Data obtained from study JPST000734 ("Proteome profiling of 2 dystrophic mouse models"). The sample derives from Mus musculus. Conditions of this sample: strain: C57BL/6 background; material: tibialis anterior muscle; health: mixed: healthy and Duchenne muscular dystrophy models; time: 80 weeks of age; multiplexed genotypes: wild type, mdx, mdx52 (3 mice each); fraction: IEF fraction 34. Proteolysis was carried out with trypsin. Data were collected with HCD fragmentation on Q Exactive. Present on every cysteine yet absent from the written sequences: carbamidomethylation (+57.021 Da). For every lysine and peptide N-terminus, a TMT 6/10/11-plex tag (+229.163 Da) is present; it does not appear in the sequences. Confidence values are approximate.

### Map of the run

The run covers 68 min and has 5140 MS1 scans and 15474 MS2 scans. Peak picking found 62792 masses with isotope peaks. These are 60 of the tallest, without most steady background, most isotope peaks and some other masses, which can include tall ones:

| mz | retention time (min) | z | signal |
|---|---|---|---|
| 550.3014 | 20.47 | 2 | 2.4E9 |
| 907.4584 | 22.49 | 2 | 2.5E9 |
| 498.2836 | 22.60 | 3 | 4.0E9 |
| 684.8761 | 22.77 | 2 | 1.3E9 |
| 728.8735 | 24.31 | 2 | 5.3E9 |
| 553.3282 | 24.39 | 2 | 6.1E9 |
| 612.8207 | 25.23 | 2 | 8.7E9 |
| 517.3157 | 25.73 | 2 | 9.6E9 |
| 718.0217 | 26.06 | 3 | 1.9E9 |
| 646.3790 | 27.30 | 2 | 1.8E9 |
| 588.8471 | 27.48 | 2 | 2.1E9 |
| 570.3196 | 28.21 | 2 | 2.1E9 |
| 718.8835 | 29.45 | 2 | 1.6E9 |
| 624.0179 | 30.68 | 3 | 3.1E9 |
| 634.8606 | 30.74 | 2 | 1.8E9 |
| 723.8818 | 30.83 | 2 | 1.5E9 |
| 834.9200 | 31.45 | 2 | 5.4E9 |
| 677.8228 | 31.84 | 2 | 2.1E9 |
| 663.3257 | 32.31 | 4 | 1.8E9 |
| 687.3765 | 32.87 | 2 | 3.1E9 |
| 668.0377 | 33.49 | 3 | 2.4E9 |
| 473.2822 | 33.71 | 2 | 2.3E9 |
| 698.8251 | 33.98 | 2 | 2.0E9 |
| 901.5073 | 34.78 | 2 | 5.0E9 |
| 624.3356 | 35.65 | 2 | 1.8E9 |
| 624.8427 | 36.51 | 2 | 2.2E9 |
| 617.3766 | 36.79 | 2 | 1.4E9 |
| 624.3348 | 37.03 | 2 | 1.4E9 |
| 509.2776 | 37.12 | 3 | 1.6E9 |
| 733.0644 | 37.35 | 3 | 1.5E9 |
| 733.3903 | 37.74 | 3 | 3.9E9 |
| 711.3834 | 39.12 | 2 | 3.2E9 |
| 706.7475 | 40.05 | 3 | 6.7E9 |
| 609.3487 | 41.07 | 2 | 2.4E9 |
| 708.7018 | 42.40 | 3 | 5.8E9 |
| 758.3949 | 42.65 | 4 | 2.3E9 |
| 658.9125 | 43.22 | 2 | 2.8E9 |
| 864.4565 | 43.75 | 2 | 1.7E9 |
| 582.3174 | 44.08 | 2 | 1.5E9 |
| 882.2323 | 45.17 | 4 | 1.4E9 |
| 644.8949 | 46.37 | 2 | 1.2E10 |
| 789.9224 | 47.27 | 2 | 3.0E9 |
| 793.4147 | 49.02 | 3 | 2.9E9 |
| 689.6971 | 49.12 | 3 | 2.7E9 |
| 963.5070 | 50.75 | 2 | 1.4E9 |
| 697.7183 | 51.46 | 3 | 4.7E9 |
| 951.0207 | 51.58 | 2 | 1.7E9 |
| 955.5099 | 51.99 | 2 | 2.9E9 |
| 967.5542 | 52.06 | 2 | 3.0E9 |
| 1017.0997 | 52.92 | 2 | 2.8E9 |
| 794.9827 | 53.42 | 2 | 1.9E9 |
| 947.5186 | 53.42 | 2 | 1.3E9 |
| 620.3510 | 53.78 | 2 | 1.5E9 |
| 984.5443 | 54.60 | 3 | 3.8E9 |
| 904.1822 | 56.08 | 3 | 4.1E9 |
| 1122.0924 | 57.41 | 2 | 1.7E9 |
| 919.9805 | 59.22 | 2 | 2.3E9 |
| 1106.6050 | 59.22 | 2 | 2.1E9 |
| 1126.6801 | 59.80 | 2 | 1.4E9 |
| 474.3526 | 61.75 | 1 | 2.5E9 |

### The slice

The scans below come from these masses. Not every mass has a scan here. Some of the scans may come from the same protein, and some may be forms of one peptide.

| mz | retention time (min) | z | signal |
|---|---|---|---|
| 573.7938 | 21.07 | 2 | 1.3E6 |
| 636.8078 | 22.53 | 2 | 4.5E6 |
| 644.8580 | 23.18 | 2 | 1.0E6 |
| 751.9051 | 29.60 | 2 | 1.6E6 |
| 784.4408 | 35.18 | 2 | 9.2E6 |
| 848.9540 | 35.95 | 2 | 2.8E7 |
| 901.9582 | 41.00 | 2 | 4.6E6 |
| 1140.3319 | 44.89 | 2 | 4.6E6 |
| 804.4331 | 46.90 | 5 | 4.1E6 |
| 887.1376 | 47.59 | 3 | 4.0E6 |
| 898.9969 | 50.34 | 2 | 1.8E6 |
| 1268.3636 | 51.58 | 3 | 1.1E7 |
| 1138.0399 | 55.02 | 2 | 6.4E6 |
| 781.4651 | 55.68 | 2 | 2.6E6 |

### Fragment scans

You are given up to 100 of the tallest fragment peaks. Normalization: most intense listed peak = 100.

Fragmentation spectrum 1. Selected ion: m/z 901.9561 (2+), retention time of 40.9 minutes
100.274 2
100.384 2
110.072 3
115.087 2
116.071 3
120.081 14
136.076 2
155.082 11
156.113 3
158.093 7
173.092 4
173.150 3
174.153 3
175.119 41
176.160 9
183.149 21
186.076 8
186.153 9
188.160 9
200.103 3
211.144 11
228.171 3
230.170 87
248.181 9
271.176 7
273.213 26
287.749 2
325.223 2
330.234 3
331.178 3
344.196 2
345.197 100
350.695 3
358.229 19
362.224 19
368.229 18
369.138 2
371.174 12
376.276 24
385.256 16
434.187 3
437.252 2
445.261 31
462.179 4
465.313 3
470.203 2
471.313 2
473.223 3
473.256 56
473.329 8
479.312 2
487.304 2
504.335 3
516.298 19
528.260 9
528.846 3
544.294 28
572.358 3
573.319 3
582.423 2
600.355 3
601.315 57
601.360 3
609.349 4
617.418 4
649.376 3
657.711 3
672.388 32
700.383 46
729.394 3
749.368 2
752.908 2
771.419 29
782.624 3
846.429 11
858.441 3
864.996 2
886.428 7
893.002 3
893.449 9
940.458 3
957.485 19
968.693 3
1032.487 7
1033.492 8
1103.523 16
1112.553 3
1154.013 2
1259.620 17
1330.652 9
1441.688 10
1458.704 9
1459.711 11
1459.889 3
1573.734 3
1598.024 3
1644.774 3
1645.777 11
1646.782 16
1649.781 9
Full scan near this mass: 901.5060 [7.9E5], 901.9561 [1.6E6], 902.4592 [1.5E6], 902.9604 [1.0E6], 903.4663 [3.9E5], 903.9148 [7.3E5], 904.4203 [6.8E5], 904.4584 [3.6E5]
Fragment matches: y1 (175.119) | y3 (385.256) | y7 (846.429) | y9 (1032.487) | y10 (1103.523) | y12 (1259.620) | y13 (1330.652) | y14 (1458.704) | b1 (345.197) | b2 (473.256) | b3 (544.294) | b4 (601.315) | b5 (700.383) | b6 (771.419) | b8 (957.485) | y1-NH3 (158.093) | y2-NH3 (271.176) | y3-NH3 (368.229) | y4-NH3 (528.260) | y8-NH3 (886.428) | y14-NH3 (1441.688) | b8-NH3 (940.458) | a2 (445.261) | a3 (516.298) | a4 (573.319) | a5 (672.388) | parent-NH3 2+ (893.449) | int. GP (155.082) | int. PL-CO (183.149) | int. QA (200.103) | int. PL (211.144) | int. CPL (371.174) | int. PGFC (462.179) | immonium F (120.081) | intact tag (230.170) | y9 iso1 (1033.492) | y14 iso1 (1459.711)
Proposed peptides:
- DQAGVAEGPGFCPLR, firm
Protein: Collagen type V alpha 3 chain (Col5a3, Q9JLI2)

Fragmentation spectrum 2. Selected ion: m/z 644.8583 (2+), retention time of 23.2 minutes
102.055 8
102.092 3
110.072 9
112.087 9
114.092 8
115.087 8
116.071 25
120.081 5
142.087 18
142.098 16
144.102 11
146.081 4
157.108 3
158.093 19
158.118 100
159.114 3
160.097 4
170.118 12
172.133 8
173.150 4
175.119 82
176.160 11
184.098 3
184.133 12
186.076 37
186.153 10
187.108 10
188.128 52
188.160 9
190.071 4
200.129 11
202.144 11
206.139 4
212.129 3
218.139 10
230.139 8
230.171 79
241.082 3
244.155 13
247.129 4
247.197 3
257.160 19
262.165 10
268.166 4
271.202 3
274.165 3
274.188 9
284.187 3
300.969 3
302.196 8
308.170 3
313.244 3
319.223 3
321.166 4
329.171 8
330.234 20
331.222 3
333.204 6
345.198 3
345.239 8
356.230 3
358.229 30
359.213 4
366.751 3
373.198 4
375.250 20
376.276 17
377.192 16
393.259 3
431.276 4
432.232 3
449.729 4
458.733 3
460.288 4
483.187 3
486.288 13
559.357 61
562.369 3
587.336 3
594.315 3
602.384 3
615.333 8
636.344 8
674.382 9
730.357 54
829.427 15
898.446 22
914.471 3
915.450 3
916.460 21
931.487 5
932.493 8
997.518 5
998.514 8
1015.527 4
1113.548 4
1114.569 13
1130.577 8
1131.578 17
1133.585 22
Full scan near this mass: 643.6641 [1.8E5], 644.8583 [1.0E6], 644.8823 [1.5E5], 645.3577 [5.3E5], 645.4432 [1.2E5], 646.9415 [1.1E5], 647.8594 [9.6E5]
Fragment matches: y1 (175.119) | y2 (274.188) | y4 (460.288) | y5 (559.357) | y6 (674.382) | y8 (931.487) | b1 (358.229) | b2 (486.288) | b3 (615.333) | b4 (730.357) | b5 (829.427) | b6 (916.460) | b7 (1015.527) | y1-H2O (157.108) | y1-NH3 (158.093) | y2-NH3 (257.160) | y3-NH3 (356.230) | b6-H2O (898.446) | b7-H2O (997.518) | a1 (330.234) | a3 (587.336) | parent-NH3 2+ (636.344) | immonium E (102.055) | immonium R-NH3 (112.087) | intact tag (230.171)
Proposed peptides:
- QQEDVSVVR, firm
Protein: Bridge-like lipid transfer protein family member 2 (Bltp2, Q5SYL3)

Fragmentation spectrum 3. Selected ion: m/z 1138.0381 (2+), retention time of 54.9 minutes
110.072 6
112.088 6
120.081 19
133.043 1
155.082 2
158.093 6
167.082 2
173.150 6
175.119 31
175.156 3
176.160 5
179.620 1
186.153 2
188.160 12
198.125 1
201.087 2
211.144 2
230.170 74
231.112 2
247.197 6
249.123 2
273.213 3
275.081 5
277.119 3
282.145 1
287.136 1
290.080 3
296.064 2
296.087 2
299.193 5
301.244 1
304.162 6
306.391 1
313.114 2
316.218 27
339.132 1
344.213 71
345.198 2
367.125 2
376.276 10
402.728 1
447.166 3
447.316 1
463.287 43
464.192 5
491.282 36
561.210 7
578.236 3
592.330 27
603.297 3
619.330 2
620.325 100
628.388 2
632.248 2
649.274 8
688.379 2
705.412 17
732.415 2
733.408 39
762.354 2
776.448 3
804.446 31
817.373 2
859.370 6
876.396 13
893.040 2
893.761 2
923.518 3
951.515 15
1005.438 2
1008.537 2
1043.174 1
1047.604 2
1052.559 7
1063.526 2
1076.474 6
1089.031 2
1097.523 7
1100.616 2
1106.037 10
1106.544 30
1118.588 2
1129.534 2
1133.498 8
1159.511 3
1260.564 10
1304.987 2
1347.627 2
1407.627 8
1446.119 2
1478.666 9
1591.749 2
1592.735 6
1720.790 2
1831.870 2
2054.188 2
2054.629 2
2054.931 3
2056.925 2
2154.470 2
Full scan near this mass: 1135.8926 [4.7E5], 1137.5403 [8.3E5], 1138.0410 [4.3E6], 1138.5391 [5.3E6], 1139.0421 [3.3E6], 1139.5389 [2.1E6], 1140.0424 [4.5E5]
Fragment matches: y1 (175.119) | y2 (304.162) | y3 (464.192) | y4 (578.236) | y5 (649.274) | y6 (762.354) | y7 (876.396) | y8 (1005.438) | y9 (1076.474) | b1 (344.213) | b2 (491.282) | b3 (620.325) | b4 (733.408) | b5 (804.446) | b6 (951.515) | b7 (1052.559) | y1-NH3 (158.093) | y2-NH3 (287.136) | y3-NH3 (447.166) | y4-NH3 (561.210) | y5-NH3 (632.248) | y7-NH3 (859.370) | y10-CH4SO (1159.511) | y11-CH4SO (1260.564) | y12-CH4SO (1407.627) | y13-CH4SO (1478.666) | y14-CH4SO (1591.749) | y15-CH4SO (1720.790) | b3-NH3 (603.297) | a1 (316.218) | a2 (463.287) | a3 (592.330) | a4 (705.412) | a5 (776.448) | a6 (923.518) | parent-CH4SO 2+ (1106.037) | parent-NH3 2+ (1129.534) | int. AE (201.087) | int. FT-H2O (231.112) | int. FT (249.123) | int. NC (275.081) | int. FE (277.119) | int. CE (290.080) | immonium R-NH3 (112.088) | immonium F (120.081) | immonium C(cam) (133.043) | intact tag (230.170)
Proposed peptides:
- NFELAFTM[+15.9949]AENLANCER, firm
Protein: Smoothelin-like protein 2 (Smtnl2, Q8CI12)

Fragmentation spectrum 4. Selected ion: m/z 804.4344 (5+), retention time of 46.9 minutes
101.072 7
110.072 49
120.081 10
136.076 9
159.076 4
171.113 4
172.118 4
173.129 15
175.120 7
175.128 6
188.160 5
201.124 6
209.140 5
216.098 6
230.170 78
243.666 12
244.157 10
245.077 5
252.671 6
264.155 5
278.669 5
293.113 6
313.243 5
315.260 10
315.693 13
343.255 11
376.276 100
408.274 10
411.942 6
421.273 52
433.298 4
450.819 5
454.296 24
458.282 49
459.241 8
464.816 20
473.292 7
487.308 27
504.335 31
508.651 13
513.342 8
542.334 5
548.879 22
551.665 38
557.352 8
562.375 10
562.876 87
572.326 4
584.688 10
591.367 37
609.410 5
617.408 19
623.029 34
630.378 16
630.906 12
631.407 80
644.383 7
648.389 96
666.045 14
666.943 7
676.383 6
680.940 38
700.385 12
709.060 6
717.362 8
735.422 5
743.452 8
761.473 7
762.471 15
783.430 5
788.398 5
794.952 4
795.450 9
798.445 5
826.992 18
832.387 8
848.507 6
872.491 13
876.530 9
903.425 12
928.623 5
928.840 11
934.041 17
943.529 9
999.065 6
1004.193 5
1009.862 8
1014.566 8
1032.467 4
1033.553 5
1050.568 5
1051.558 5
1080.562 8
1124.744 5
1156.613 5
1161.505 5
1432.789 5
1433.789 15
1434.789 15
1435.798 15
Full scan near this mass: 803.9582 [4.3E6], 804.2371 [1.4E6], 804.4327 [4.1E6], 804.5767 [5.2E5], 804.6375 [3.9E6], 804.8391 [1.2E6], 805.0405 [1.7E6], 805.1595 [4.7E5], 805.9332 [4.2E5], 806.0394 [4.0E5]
Fragment matches: y1 (376.276) | y2 (504.335) | y2 2+ (252.671) | y3 (591.367) | y4 (648.389) | y5 (761.473) | y6 (848.507) | b1 (343.255) | b2 (458.282) | b3 2+ (408.274) | b4 (928.623) | b4 2+ (464.816) | b5 2+ (513.342) | b6 (1124.744) | b6 2+ (562.876) | b7 2+ (631.407) | b7 3+ (421.273) | b8 2+ (680.940) | b8 3+ (454.296) | b9 2+ (762.471) | b9 3+ (508.651) | b10 2+ (826.992) | b10 3+ (551.665) | b11 2+ (876.530) | b11 3+ (584.688) | b12 2+ (934.041) | b12 3+ (623.029) | b13 3+ (666.045) | b14 3+ (709.060) | b20 3+ (1009.862) | b21 3+ (1033.553) | y2-NH3 (487.308) | y2-NH3 2+ (244.157) | y4-H2O (630.378) | y4-H2O 2+ (315.693) | a1 (315.260) | int. AS (159.076) | int. LG (171.113) | int. SL-CO (173.129) | int. SL (201.124) | int. SQ (216.098) | int. DE (245.077) | int. YE (293.113) | int. DK (473.292) | int. DKDE (717.362) | immonium Q (101.072) | immonium H (110.072) | immonium Y (136.076) | intact tag (230.170)
Proposed peptides:
- LDKLPVHVYEVDEEADKDEDAASLGSQK via the M+1 peak, firm
Protein: Dedicator of cytokinesis protein 9 (Dock9, Q8BIK4)

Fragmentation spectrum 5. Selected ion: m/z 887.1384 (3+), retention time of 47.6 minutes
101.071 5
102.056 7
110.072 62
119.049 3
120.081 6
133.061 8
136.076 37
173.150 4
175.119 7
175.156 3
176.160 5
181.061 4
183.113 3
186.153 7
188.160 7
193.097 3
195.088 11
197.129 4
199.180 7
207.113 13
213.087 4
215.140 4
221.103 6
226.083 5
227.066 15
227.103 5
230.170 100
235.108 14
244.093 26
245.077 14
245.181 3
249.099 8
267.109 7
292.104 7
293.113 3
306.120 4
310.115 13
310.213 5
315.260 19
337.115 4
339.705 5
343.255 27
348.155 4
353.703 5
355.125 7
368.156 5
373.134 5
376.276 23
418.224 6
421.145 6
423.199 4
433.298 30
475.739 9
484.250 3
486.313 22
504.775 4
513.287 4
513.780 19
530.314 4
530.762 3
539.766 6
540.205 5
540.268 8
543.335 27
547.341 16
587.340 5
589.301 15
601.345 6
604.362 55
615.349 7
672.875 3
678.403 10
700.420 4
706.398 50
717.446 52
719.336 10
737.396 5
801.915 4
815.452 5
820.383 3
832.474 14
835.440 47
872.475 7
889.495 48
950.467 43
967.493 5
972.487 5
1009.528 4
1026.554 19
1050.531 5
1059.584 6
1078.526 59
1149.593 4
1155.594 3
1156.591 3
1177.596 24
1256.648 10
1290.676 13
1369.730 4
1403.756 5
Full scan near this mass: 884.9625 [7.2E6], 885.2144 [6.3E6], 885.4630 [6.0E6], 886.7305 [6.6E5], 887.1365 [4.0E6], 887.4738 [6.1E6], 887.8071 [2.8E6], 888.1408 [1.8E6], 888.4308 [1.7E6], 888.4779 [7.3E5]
Fragment matches: y1 (376.276) | y2 (433.298) | y3 (547.341) | y4 (604.362) | y5 (717.446) | y6 (832.474) | y7 (889.495) | y8 (1026.554) | y8 2+ (513.780) | y9 (1155.594) | y10 (1256.648) | y11 (1369.730) | b1 (343.255) | b2 (486.313) | b3 (543.335) | b4 (706.398) | b5 (835.440) | b6 (950.467) | b7 (1078.526) | b8 (1177.596) | b9 (1290.676) | b10 (1403.756) | y3-NH3 (530.314) | y4-NH3 (587.340) | y5-NH3 (700.420) | y6-NH3 (815.452) | y7-NH3 (872.475) | y8-NH3 (1009.528) | y8-H2O 2+ (504.775) | y17-NH3 2+ (1050.531) | a1 (315.260) | a4 (678.403) | a8 (1149.593) | int. HG (195.088) | int. IT-H2O (197.129) | int. IT (215.140) | int. ED-H2O (227.066) | int. DQ (244.093) | int. ED (245.077) | int. EH-H2O (249.099) | int. EH (267.109) | int. YE (293.113) | int. HGD (310.115) | int. EDQ-H2O (355.125) | int. TEH (368.156) | int. EDQ (373.134) | int. HGDL (423.199) | immonium Q (101.071) | immonium E (102.056) | immonium H (110.072) | immonium Y (136.076) | intact tag (230.170) | y9 iso1 (1156.591)
Proposed peptides:
- IE[+14.0157]GYEDQVLITEHGDLGNGK, good
Protein: F-actin-capping protein subunit alpha-2 (Capza2, P47754)

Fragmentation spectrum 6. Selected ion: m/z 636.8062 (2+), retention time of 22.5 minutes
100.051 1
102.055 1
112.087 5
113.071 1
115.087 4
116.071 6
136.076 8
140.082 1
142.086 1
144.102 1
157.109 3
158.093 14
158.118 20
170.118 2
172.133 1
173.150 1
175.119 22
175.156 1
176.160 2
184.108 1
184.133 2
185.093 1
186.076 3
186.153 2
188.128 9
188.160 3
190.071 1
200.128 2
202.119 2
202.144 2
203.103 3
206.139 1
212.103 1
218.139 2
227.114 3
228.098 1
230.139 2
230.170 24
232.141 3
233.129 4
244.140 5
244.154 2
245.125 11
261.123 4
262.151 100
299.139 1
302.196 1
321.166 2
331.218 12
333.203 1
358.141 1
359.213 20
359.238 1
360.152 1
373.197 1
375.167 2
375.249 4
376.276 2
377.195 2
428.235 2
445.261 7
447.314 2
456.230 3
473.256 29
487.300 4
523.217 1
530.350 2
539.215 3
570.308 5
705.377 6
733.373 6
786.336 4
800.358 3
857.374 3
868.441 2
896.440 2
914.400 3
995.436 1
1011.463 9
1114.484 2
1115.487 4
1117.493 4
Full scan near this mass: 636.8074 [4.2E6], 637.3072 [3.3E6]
Fragment matches: y1 (175.119) | y2 (262.151) | y6 (800.358) | y7 (914.400) | b1 (359.213) | b2 (473.256) | b3 (570.308) | b4 (733.373) | b5 (896.440) | b6 (1011.463) | y1-H2O (157.109) | y1-NH3 (158.093) | y2-H2O (244.140) | y2-NH3 (245.125) | y3-NH3 (360.152) | y4-NH3 (523.217) | b2-NH3 (456.230) | a1 (331.218) | a2 (445.261) | a4 (705.377) | a5 (868.441) | int. NP-CO (184.108) | int. NP (212.103) | int. PY-CO (233.129) | int. PY (261.123) | int. NPY (375.167) | int. PYYD (539.215) | immonium E (102.055) | immonium R-NH3 (112.087) | immonium Y (136.076) | intact tag (230.170)
Proposed peptides:
- ENPYYDSR, firm
Protein: Clathrin heavy chain 1 (Cltc, Q68FD5)

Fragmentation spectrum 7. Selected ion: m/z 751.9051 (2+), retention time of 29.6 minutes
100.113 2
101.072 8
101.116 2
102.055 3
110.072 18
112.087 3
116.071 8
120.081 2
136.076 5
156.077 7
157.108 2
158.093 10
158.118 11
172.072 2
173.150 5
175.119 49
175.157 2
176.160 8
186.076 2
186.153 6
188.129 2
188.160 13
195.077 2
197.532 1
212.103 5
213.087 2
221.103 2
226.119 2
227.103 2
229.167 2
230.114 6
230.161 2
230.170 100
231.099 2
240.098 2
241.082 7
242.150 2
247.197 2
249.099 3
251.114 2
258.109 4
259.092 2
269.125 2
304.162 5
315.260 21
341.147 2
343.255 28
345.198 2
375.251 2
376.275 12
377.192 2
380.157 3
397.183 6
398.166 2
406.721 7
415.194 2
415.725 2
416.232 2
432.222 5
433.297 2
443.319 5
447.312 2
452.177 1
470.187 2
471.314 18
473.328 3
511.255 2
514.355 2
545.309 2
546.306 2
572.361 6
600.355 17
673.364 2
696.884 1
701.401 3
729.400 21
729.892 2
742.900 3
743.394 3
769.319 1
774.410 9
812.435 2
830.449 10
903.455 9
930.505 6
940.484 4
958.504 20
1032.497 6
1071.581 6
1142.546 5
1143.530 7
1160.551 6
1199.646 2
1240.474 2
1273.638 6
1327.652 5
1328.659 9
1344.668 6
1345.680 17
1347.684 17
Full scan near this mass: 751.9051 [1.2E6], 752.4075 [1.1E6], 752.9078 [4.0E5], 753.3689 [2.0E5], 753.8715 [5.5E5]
Fragment matches: y1 (175.119) | y2 (304.162) | y3 (432.222) | y4 (545.309) | y5 (673.364) | y6 (774.410) | y7 (903.455) | y8 (1032.497) | y9 (1160.551) | b1 (343.255) | b2 (471.314) | b3 (600.355) | b4 (729.400) | b5 (830.449) | b6 (958.504) | b7 (1071.581) | b8 (1199.646) | y1-H2O (157.108) | y1-NH3 (158.093) | y3-NH3 (415.194) | y9-H2O (1142.546) | y9-NH3 (1143.530) | b5-H2O (812.435) | a1 (315.260) | a2 (443.319) | a3 (572.361) | a4 (701.401) | a6 (930.505) | parent-H2O 2+ (742.900) | parent-NH3 2+ (743.394) | int. TQ-H2O (212.103) | int. ET-H2O (213.087) | int. TQ (230.114) | int. ET (231.099) | int. QE-H2O (240.098) | int. EE-H2O (241.082) | int. QL (242.150) | int. QE (258.109) | int. EE (259.092) | immonium Q (101.072) | immonium E (102.055) | immonium R-NH3 (112.087) | intact tag (230.170)
Proposed peptides:
- LQEETQLQER, firm
Protein: Transmembrane and coiled-coil domain-containing protein 6 (Tmco6, Q8BQX5)

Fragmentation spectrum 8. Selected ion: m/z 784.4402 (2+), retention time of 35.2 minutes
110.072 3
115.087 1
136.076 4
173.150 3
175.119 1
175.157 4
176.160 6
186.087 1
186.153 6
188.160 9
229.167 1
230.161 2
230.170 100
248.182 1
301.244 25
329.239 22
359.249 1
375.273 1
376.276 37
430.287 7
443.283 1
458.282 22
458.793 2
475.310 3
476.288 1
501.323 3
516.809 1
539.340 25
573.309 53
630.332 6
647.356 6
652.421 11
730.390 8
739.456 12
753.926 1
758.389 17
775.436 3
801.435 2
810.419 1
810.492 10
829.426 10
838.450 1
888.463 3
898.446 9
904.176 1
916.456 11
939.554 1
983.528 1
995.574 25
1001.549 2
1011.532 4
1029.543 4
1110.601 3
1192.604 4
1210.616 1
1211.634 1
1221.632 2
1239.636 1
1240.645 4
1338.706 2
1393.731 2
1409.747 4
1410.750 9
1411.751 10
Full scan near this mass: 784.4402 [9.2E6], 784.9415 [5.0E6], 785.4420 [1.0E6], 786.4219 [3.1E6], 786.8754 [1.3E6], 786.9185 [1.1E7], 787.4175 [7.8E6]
Fragment matches: y1 (376.276) | y2 (539.340) | y3 (652.421) | y4 (739.456) | y5 (810.492) | y7 (995.574) | y8 (1110.601) | y9 (1239.636) | b1 (329.239) | b2 (458.282) | b3 (573.309) | b4 (630.332) | b5 (758.389) | b6 (829.426) | b7 (916.456) | b8 (1029.543) | b9 (1192.604) | y1-NH3 (359.249) | y9-H2O (1221.632) | b7-H2O (898.446) | b8-H2O (1011.532) | a1 (301.244) | a2 (430.287) | a5 (730.390) | a6 (801.435) | a7 (888.463) | a8 (1001.549) | parent-H2O 2+ (775.436) | int. GQ (186.087) | immonium Y (136.076) | intact tag (230.170)
Proposed peptides:
- VEDGQASLYK, firm
Protein: Flavin-containing monooxygenase 1 (Fmo1, P50285)

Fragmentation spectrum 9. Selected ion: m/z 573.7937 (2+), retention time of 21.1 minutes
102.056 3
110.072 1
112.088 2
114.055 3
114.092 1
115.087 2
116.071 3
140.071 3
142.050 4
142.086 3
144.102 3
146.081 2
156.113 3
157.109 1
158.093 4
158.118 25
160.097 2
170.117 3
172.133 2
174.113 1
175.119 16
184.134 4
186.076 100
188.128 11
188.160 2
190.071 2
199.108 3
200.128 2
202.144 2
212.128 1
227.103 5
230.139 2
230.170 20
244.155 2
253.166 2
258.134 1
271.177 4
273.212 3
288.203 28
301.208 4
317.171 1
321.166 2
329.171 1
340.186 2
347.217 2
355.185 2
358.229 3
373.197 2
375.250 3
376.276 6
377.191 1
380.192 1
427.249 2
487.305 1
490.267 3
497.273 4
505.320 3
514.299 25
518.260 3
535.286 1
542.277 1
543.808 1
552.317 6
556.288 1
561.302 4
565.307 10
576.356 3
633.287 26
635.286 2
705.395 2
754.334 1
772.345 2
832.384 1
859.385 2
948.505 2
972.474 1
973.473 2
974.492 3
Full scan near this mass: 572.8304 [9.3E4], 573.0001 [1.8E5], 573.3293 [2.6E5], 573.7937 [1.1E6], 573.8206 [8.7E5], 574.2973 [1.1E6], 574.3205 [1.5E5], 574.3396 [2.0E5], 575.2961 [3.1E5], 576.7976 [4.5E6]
Fragment matches: y1 (175.119) | y2 (288.203) | y4 (514.299) | b1 (301.208) | b2 (358.229) | b3 (518.260) | b4 (633.287) | b6 (859.385) | b7 (972.474) | y1-H2O (157.109) | y1-NH3 (158.093) | y2-NH3 (271.177) | y4-NH3 (497.273) | a1 (273.212) | a3 (490.267) | int. PEL (340.186) | immonium E (102.056) | immonium R-NH3 (112.088) | intact tag (230.170) | b7 iso1 (973.473)
Proposed peptides:
- AGCDPELR, firm
Protein: NF-kappa-B inhibitor alpha (Nfkbia, Q9Z1E3)

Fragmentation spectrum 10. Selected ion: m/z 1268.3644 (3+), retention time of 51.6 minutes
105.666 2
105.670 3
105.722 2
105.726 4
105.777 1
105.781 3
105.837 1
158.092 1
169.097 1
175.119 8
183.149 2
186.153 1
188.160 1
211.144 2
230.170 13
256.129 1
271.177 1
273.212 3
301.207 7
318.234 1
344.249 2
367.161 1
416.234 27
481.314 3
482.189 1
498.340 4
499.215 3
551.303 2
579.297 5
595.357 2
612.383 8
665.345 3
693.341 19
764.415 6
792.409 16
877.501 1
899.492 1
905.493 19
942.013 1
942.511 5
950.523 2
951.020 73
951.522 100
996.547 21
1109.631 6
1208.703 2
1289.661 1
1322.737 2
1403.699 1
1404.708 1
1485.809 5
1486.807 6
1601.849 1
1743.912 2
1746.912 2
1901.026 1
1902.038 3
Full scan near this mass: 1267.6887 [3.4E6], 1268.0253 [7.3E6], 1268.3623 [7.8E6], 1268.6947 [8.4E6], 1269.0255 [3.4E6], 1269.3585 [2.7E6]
Fragment matches: -
Proposed peptides: no confident match

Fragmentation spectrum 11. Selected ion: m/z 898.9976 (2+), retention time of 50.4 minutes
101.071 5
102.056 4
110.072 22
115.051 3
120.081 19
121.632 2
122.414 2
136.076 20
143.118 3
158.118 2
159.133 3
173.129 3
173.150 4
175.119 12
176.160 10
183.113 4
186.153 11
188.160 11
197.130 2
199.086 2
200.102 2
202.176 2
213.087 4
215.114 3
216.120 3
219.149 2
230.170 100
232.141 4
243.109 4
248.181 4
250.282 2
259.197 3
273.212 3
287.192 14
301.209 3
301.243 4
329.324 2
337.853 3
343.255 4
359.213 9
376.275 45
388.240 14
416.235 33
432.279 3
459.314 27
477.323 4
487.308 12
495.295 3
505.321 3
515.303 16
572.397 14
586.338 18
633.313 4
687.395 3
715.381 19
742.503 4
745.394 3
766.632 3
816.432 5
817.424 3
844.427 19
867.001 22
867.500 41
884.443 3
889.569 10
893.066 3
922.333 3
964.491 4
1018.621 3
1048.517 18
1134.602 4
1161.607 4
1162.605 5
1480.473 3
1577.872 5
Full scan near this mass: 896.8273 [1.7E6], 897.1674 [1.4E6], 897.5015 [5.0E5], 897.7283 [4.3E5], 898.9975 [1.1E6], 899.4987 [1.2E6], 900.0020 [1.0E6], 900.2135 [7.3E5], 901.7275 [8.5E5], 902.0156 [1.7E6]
Fragment matches: y1 (376.275) | b1 (287.192) | b2 (416.235) | b3 (515.303) | b4 (586.338) | b5 (715.381) | b6 (844.427) | b8 (1048.517) | b9 (1161.607) | y2-CH4SO (459.314) | y3-CH4SO (572.397) | y5-CH4SO (742.503) | y6-CH4SO (889.569) | a1 (259.197) | a2 (388.240) | a3 (487.308) | a6 (816.432) | parent-CH4SO 2+ (867.001) | immonium E (102.056) | immonium F (120.081) | intact tag (230.170) | parent-CH4SO 2+ iso1 (867.500) | b9 iso1 (1162.605)
Proposed peptides:
- GEVAEEFGIIM[+15.9949]K, firm
Protein: Ubiquitin carboxyl-terminal hydrolase 8 (Usp8, Q80U87)

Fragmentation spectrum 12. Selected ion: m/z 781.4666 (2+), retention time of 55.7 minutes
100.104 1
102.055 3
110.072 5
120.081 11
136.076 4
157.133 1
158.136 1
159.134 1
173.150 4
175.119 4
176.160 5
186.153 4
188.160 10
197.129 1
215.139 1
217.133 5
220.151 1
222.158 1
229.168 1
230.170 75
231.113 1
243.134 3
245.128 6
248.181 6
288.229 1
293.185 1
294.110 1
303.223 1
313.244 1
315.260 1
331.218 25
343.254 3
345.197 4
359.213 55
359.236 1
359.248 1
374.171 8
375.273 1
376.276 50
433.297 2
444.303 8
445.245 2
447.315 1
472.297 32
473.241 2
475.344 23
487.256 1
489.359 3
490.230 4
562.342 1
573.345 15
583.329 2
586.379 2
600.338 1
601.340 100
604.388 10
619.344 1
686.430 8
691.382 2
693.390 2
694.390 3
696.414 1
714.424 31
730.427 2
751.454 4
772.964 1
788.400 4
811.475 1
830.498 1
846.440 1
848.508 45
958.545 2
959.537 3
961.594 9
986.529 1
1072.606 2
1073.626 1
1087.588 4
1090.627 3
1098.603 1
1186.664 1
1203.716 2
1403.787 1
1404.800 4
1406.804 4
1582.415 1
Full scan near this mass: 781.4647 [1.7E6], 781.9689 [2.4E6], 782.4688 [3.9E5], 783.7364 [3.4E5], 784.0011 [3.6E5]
Fragment matches: y1 (376.276) | y2 (475.344) | y3 (604.388) | y4 (751.454) | y5 (848.508) | y6 (961.594) | y7 (1090.627) | y8 (1203.716) | b1 (359.213) | b2 (472.297) | b3 (601.340) | b4 (714.424) | b5 (811.475) | b6 (958.545) | b7 (1087.588) | b8 (1186.664) | y1-NH3 (359.248) | y3-H2O (586.379) | y5-H2O (830.498) | b3-H2O (583.329) | b4-H2O (696.414) | a1 (331.218) | a2 (444.303) | a3 (573.345) | a4 (686.430) | int. LE-CO (215.139) | int. PF-CO (217.133) | int. LE (243.134) | int. PF (245.128) | int. PFE (374.171) | int. PFEV (473.241) | int. ELPF (487.256) | immonium E (102.055) | immonium F (120.081) | intact tag (230.170)
Proposed peptides:
- ELELPFEVK, firm
Protein: Vacuolar protein sorting 13D (Vps13d, B1ART2)

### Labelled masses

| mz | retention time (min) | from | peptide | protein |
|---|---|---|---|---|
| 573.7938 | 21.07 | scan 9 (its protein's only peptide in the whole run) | AGCDPELR | Nfkbia (rests on one peptide) |
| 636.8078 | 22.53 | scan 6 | ENPYYDSR | Cltc |
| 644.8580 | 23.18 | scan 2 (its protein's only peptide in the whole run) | QQEDVSVVR | Bltp2 (rests on one peptide) |
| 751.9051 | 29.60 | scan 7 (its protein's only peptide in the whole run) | LQEETQLQER | Tmco6 (rests on one peptide) |
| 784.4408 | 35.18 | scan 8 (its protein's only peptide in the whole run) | VEDGQASLYK | Fmo1 (rests on one peptide) |
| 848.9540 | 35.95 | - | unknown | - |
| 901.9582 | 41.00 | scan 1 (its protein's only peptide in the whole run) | DQAGVAEGPGFCPLR | Col5a3 (rests on one peptide) |
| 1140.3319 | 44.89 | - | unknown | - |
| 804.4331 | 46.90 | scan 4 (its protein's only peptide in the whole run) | LDKLPVHVYEVDEEADKDEDAASLGSQK via the M+1 peak | Dock9 (rests on one peptide) |
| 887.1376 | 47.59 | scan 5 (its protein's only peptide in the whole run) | IE[+14.0157]GYEDQVLITEHGDLGNGK | Capza2 (rests on one peptide) |
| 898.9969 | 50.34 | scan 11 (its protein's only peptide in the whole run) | GEVAEEFGIIM[+15.9949]K | Usp8 (rests on one peptide) |
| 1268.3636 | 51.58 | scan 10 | unknown | - |
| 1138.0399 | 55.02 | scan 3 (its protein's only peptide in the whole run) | NFELAFTM[+15.9949]AENLANCER | Smtnl2 (rests on one peptide) |
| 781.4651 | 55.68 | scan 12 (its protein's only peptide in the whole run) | ELELPFEVK | Vps13d (rests on one peptide) |